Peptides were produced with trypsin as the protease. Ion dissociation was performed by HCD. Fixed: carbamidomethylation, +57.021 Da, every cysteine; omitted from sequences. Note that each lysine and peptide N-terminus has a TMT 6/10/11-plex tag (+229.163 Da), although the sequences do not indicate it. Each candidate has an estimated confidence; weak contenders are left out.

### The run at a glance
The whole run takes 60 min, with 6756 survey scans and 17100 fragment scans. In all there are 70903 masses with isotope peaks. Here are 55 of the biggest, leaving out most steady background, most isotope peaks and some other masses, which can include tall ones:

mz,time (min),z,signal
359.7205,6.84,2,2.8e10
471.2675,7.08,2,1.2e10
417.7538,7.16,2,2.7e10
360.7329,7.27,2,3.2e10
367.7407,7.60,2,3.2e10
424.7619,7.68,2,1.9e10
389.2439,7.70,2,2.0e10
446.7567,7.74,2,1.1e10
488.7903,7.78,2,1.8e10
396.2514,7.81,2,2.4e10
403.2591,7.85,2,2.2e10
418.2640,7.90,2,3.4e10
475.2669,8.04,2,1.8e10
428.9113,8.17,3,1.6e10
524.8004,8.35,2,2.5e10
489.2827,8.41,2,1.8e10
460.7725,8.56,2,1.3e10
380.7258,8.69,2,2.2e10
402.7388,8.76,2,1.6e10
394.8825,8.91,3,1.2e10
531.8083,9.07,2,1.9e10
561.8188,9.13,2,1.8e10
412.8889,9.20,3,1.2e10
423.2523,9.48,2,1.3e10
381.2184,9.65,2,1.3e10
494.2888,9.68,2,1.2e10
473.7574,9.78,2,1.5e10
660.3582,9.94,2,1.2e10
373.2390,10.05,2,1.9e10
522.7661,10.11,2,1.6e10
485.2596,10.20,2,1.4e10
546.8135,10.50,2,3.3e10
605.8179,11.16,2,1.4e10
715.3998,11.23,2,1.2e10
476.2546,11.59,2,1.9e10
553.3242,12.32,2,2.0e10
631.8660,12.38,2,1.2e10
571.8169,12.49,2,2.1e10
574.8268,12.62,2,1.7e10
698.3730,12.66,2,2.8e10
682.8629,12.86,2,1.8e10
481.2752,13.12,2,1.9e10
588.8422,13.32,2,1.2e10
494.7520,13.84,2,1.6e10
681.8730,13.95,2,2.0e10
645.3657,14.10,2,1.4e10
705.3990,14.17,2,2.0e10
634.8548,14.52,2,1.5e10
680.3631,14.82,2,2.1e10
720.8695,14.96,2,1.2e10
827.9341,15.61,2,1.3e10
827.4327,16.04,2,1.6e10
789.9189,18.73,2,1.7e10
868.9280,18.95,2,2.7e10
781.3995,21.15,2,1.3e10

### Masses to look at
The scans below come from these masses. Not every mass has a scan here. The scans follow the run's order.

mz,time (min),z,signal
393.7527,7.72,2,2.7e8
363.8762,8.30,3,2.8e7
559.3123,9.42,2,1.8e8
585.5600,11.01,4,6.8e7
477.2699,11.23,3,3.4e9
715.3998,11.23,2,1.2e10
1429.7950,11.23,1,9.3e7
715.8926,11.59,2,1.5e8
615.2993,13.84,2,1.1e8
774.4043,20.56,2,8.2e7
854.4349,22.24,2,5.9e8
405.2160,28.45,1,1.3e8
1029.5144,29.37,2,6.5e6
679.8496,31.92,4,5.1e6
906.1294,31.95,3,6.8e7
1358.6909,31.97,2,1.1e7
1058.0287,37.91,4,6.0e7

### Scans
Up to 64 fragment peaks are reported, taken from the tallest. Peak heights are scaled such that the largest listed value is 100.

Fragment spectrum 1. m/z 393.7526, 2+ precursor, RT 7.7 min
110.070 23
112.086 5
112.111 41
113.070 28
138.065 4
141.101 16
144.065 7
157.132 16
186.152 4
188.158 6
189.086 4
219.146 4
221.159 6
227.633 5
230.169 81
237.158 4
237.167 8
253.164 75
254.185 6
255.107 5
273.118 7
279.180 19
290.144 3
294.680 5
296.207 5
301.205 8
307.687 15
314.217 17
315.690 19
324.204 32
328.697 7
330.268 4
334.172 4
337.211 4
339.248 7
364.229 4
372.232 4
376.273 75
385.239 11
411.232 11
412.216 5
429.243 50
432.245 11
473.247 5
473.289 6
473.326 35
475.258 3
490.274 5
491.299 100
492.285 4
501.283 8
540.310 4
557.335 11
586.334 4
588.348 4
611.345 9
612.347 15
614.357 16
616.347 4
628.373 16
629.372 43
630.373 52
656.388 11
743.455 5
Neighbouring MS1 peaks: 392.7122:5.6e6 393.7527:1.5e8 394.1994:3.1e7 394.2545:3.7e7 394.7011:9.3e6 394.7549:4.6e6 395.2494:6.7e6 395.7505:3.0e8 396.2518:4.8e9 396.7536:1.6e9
Peak annotations: none
Possible identities: unknown

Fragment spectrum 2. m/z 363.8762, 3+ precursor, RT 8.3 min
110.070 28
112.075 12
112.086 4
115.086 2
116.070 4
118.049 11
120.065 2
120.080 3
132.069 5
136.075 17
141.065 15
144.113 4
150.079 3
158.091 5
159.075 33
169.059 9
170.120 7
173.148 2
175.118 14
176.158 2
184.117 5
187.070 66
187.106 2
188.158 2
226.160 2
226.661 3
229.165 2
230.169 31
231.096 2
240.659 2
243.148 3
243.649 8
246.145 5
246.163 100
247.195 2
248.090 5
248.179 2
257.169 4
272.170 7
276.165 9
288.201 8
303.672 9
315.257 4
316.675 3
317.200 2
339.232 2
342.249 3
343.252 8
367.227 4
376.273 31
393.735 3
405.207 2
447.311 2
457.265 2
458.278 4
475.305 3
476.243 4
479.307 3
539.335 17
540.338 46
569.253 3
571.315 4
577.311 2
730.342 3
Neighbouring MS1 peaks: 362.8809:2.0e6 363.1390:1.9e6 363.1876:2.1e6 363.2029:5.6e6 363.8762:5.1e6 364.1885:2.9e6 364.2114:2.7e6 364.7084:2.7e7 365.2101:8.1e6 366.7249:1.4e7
Peak annotations: intact tag = 230.169, y1 = 175.118, y2 = 276.165, b1 = 343.252, y1-NH3 = 158.091, a1 = 315.257, immonium R-NH3 = 112.086, b2 = 458.278, y4 = 476.243, y6-NH3 = 730.342, y5++ = 316.675, y3 = 405.207
Possible identities: {"IDRAETR": "90%"}

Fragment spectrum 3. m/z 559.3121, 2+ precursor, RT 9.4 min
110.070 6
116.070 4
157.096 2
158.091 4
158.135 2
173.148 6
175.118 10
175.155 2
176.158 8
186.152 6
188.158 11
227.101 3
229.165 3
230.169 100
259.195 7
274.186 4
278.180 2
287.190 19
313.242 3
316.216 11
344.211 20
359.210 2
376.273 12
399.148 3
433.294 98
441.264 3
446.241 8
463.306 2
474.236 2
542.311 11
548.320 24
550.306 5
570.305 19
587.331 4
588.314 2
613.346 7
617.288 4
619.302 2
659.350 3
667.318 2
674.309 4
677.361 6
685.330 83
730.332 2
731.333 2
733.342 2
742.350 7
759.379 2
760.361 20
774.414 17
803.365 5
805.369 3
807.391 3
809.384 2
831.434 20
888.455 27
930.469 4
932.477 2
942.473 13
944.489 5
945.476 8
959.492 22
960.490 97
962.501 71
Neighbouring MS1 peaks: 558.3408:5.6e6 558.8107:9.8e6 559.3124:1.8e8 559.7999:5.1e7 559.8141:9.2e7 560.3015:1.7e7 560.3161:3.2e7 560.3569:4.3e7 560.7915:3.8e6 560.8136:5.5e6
Peak annotations: intact tag = 230.169, y2 = 433.294, b5 = 685.330, y3 = 548.320, b2 = 344.211, y6 = 831.434, b1 = 287.190, b4 = 570.305, y5 = 774.414, y1 = 376.273, a2 = 316.216, a4 = 542.311, b6 = 742.350, a1 = 259.195, y4 = 677.361, parent-H2O++ = 550.306, int(GPED) = 399.148, y4-H2O = 659.350, int(PE) = 227.101, b3 = 441.264, b5-H2O = 667.318
Possible identities: {"GGPEDGK": "99%"}

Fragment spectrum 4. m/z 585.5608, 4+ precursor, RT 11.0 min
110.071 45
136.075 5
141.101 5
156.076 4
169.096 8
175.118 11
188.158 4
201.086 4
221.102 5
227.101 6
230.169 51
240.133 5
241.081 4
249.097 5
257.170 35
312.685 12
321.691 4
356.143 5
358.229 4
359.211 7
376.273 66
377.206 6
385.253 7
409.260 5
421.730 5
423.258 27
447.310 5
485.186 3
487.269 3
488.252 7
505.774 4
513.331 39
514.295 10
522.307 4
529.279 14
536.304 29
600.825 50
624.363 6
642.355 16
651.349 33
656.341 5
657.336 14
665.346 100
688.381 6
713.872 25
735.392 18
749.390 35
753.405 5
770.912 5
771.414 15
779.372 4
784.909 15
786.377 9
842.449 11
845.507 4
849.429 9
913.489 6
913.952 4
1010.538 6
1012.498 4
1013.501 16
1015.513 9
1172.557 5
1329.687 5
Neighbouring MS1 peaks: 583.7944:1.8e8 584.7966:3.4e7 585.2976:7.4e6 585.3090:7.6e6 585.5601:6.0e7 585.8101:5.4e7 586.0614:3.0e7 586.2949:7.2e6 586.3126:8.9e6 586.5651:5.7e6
Peak annotations: b7++ = 665.346, y1 = 376.273, intact tag = 230.169, b6++ = 600.825, immonium H = 110.071, y2 = 513.331, y2++ = 257.170, b9++ = 749.390, b5++ = 536.304, b3++ = 423.258, b8++ = 713.872, b10++ = 784.909, y4 = 771.414, y3-H2O++ = 312.685, y5 = 842.449, b11++ = 849.429, int(PA) = 169.096, b2 = 488.252, b1 = 359.211, y3-H2O = 624.363, y7 = 1010.538, int(PE) = 227.101, y4-H2O++ = 377.206, y6 = 913.489, int(PA-CO) = 141.101, b7-H2O++ = 656.341, b7 = 1329.687, y4-H2O = 753.405, int(PEE) = 356.143, int(PAA) = 240.133, y5++ = 421.730, y7++ = 505.774, b3 = 845.507, int(AE) = 201.086, b12++ = 913.952, y3++ = 321.691, int(PEEE) = 485.186
Possible identities: {"EEKPEEEPAAEEHK": "99%"}

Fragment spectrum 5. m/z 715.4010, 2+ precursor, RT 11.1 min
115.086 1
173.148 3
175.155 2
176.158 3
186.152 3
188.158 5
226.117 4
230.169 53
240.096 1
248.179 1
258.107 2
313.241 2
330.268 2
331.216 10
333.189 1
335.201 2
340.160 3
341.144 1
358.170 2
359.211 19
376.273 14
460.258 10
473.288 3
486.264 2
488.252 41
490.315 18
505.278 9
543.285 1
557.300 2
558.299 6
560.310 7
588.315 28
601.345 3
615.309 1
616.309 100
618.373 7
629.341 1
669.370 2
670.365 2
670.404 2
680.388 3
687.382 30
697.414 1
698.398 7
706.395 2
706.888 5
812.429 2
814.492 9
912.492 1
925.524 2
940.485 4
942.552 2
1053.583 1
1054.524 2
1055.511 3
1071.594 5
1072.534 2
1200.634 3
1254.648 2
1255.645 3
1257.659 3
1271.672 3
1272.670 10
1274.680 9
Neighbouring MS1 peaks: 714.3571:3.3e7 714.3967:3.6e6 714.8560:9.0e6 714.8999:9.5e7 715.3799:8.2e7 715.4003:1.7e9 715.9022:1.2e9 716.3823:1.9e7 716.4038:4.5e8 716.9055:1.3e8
Peak annotations: b3 = 616.309, intact tag = 230.169, b2 = 488.252, a3 = 588.315, b1 = 359.211, y2 = 490.315, y1 = 376.273, a2 = 460.258, a1 = 331.216, y5 = 814.492, y3 = 618.373, y4-NH3 = 698.398, parent-NH3++ = 706.888, y7 = 1071.594, int(PQ) = 226.117, b6 = 940.485, y2-NH3 = 473.288, y3-NH3 = 601.345, int(PQN) = 340.160, b7 = 1054.524, y6-NH3 = 925.524, int(EQ) = 258.107, y6 = 942.552, parent-H2O++ = 706.395, b5 = 812.429, a6 = 912.492, y7-H2O = 1053.583, y4-H2O = 697.414, int(EQ-H2O) = 240.096
Possible identities: {"EEQVPQNK": "99%"}

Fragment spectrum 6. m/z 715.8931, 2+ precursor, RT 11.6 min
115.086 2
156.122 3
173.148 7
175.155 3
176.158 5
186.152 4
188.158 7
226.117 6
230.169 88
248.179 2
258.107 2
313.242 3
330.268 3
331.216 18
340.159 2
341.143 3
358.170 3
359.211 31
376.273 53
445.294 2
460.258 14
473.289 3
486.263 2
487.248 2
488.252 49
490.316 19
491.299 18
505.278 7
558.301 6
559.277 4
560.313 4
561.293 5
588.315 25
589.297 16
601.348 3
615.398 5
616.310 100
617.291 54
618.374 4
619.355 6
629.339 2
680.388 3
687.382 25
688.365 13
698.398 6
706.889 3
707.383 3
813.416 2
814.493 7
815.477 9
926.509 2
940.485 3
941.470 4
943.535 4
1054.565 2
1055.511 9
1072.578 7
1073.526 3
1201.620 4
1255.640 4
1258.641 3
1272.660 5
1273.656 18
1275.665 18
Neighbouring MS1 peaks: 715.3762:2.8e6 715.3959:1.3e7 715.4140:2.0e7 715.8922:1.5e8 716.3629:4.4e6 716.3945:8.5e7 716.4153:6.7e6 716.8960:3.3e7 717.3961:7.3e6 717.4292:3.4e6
Peak annotations: intact tag = 230.169, b3 = 617.291, y1 = 376.273, b2 = 488.252, b1 = 359.211, y2 = 490.316, a1 = 331.216, a3 = 589.297, a2 = 460.258, b7 = 1055.511, y5 = 814.493, y7 = 1072.578, int(PQ) = 226.117, y4-NH3 = 698.398, y3 = 618.374, b6 = 941.470, y6 = 943.535, parent-NH3++ = 707.383, y2-NH3 = 473.289, y3-NH3 = 601.348, parent-H2O++ = 706.889, int(PQN) = 340.159, b5 = 813.416, y6-NH3 = 926.509, y7-H2O = 1054.565
Possible identities: {"EEQ[+0.9840]VPQNK": "45%", "EEQVPQ[+0.9840]NK": "35%", "EEQVPQN[+0.9840]K": "10%"}

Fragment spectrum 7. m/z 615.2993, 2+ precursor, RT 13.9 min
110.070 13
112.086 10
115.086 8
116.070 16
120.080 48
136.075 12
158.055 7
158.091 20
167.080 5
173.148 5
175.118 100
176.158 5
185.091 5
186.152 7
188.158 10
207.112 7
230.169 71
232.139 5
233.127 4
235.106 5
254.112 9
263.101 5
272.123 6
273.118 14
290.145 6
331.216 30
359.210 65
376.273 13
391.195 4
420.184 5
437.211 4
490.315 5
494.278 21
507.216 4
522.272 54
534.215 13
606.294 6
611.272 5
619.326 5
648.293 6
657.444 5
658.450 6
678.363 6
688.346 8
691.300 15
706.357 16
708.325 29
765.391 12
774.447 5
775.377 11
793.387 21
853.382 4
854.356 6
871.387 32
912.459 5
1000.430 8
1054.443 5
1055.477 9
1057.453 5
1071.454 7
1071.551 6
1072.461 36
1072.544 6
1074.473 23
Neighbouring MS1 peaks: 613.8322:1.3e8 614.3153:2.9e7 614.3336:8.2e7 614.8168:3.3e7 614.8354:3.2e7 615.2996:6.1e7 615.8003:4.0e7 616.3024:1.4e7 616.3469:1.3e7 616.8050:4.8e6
Peak annotations: y1 = 175.118, intact tag = 230.169, b1 = 359.210, b2 = 522.272, immonium F = 120.080, y7 = 871.387, a1 = 331.216, y6 = 708.325, b5 = 793.387, a2 = 494.278, y1-NH3 = 158.091, b4 = 706.357, y6-NH3 = 691.300, y2-NH3 = 273.118, int(PSSFD) = 534.215, a5 = 765.391, immonium Y = 136.075, b5-H2O = 775.377, immonium R-NH3 = 112.086, b7 = 1055.477, y4-NH3++ = 254.112, b4-H2O = 688.346, int(SF-CO) = 207.112, y7-NH3 = 854.356, y2 = 290.145, a4 = 678.363, parent-H2O++ = 606.294, int(PSS) = 272.123, b3 = 619.326, y5 = 611.272, int(FD) = 263.101, y3-NH3 = 420.184, int(SF) = 235.106, int(PS) = 185.091, int(PS-H2O) = 167.080, y4-NH3 = 507.216, y7-H2O = 853.382, y3 = 437.211
Possible identities: {"EYPSSFDR": "99%"}

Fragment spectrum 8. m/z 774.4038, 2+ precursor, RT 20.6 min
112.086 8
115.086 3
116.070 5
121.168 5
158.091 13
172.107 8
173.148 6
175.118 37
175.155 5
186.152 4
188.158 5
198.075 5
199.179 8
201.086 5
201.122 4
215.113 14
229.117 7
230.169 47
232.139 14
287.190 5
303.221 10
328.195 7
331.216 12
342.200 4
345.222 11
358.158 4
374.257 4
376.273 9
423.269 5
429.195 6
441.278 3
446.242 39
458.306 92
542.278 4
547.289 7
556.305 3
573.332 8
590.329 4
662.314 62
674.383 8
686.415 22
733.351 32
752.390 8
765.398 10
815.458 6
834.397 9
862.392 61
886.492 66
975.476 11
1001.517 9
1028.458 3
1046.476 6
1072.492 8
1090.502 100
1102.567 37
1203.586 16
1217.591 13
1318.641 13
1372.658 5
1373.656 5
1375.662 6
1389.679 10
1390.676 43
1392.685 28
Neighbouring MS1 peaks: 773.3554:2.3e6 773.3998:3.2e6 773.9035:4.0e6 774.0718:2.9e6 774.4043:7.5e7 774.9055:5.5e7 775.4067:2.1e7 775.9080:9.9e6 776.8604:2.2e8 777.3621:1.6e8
Peak annotations: b8 = 1090.502, y4 = 458.306, y8 = 886.492, b4 = 662.314, b6 = 862.392, intact tag = 230.169, b2 = 446.242, y1 = 175.118, y10 = 1102.567, b5 = 733.351, y6 = 686.415, b9 = 1203.586, y2-NH3 = 215.113, y2 = 232.139, y1-NH3 = 158.091, y11 = 1217.591, b1 = 331.216, b7 = 975.476, y3 = 345.222, parent-H2O++ = 765.398, a1 = 303.221, a6 = 834.397, y9 = 1001.517, immonium R-NH3 = 112.086, y5 = 573.332, b8-H2O = 1072.492, y3-NH3 = 328.195, int(LD) = 229.117, b3 = 547.289, y7 = 815.458, int(DAEL) = 429.195, int(AE) = 201.086, int(ELD) = 358.158, int(LD-CO) = 201.122, int(LDL) = 342.200, y4-NH3 = 441.278, y5-NH3 = 556.305
Possible identities: {"TDTDAELDLIGR": "99%"}

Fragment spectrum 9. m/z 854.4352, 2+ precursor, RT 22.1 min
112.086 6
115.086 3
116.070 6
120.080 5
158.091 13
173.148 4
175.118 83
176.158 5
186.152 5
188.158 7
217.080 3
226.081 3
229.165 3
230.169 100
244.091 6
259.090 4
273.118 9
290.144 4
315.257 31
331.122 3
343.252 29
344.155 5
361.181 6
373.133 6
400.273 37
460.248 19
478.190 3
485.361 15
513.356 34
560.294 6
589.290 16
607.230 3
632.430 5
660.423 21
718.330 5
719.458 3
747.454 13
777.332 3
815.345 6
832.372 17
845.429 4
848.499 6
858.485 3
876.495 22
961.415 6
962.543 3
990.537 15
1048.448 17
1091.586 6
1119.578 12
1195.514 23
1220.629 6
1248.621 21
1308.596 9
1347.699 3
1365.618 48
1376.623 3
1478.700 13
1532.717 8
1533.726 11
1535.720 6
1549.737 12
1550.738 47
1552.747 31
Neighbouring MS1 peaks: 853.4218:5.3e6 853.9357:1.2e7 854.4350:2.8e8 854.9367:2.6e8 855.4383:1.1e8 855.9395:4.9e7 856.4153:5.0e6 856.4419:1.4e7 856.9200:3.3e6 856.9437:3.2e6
Peak annotations: intact tag = 230.169, y1 = 175.118, y12 = 1365.618, b2 = 400.273, b3 = 513.356, a1 = 315.257, b1 = 343.252, y10 = 1195.514, b6 = 876.495, b9 = 1248.621, b4 = 660.423, y4 = 460.248, y9 = 1048.448, y7 = 832.372, y5 = 589.290, a3 = 485.361, b7 = 990.537, b5 = 747.454, y1-NH3 = 158.091, b8 = 1119.578, y11 = 1308.596, y2-NH3 = 273.118, a9 = 1220.629, y8 = 961.415, int(EN) = 244.091, y7-NH3 = 815.345, int(ENE) = 373.133, y3 = 361.181, a6 = 848.499, immonium R-NH3 = 112.086, a8 = 1091.586, y3-NH3 = 344.155, immonium F = 120.080, y6 = 718.330, a4 = 632.430, parent-H2O++ = 845.429, int(EE) = 259.090, y2 = 290.144, a7 = 962.543, a5 = 719.458, int(SEN) = 331.122, b6-H2O = 858.485, int(EN-H2O) = 226.081, int(SE) = 217.080, int(FSEN) = 478.190, b10 = 1347.699
Possible identities: {"IGIFSENEEVADR": "99%"}

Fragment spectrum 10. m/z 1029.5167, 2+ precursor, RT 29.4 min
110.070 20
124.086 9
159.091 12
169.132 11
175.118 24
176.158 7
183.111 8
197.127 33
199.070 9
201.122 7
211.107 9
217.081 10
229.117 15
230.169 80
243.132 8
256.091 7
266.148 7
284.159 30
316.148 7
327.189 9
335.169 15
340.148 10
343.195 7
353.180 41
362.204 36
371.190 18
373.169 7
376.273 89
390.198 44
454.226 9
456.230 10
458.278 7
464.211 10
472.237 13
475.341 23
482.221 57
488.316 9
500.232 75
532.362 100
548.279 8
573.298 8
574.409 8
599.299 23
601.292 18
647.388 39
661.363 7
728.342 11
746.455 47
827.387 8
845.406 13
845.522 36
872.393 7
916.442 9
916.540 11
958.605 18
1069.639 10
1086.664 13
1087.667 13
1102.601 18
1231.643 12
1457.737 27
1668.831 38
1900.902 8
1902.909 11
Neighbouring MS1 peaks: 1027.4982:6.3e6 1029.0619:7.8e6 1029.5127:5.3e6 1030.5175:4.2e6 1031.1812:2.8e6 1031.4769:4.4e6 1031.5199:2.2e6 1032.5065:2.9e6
Peak annotations: intact tag = 230.169, b1 = 390.198, y15 = 1668.831, a1 = 362.204, y13 = 1457.737, y1 = 175.118, y10 = 1102.601, b3 = 601.292, y11 = 1231.643, y8 = 916.540, y4 = 488.316, b5 = 827.387, a3 = 573.298
Possible identities: {"CPNPEEGESVLELSLR": "90%"}

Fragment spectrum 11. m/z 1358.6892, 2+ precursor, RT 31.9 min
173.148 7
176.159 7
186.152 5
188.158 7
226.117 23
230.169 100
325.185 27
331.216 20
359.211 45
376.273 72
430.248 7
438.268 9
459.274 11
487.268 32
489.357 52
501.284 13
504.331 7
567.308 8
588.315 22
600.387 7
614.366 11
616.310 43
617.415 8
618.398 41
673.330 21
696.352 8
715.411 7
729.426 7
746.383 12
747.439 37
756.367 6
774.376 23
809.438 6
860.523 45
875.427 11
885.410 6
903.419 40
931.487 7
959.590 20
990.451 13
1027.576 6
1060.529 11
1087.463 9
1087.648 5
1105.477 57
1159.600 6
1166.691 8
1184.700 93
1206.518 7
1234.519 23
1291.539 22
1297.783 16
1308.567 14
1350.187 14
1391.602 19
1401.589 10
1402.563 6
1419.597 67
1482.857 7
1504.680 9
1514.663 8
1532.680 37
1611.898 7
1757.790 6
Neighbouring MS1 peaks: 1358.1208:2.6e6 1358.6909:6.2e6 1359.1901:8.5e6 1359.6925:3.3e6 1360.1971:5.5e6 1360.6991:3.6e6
Peak annotations: intact tag = 230.169, y8 = 1184.700, y1 = 376.273, b11 = 1419.597, b8 = 1105.477, y2 = 489.357, b1 = 359.211, y5 = 860.523, b3 = 616.310, y3 = 618.398, b6 = 903.419, b12 = 1532.680, y4 = 747.439, b2 = 487.268, int(PQV) = 325.185, int(PQ) = 226.117, b5 = 774.376, b9 = 1234.519, b10 = 1291.539, a3 = 588.315, b4 = 673.330, y6 = 959.590, a1 = 331.216, a11 = 1391.602, y9 = 1297.783, parent-NH3++ = 1350.187, b7 = 990.451, a5 = 746.383, a2 = 459.274, a6 = 875.427, b11-H2O = 1401.589, int(LPQV) = 438.268, b8-H2O = 1087.463, a12 = 1504.680, int(PQVLEE) = 696.352, y8-H2O = 1166.691, b12-H2O = 1514.663, int(PQVLE) = 567.308, y3-H2O = 600.387, a9 = 1206.518, y4-H2O = 729.426, y11 = 1482.857, y12 = 1611.898, b5-H2O = 756.367, b14 = 1757.790, b11-NH3 = 1402.563, b6-H2O = 885.410, y7 = 1087.648
Possible identities: {"EQEGTESDEGQLPQVLEELK": "99%"}

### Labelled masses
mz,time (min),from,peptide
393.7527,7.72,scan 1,unknown
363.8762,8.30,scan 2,IDRAETR
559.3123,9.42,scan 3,GGPEDGK
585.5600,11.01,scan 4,EEKPEEEPAAEEHK
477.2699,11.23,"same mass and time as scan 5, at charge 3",EEQVPQNK
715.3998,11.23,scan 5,EEQVPQNK
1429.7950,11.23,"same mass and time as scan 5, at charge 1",EEQVPQNK
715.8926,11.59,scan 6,EEQ[+0.9840]VPQNK (site uncertain)
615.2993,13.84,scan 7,EYPSSFDR
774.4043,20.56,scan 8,TDTDAELDLIGR
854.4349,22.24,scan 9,IGIFSENEEVADR
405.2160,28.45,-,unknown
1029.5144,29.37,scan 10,CPNPEEGESVLELSLR
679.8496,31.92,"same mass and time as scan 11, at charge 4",EQEGTESDEGQLPQVLEELK
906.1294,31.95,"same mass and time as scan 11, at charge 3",EQEGTESDEGQLPQVLEELK
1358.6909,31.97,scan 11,EQEGTESDEGQLPQVLEELK
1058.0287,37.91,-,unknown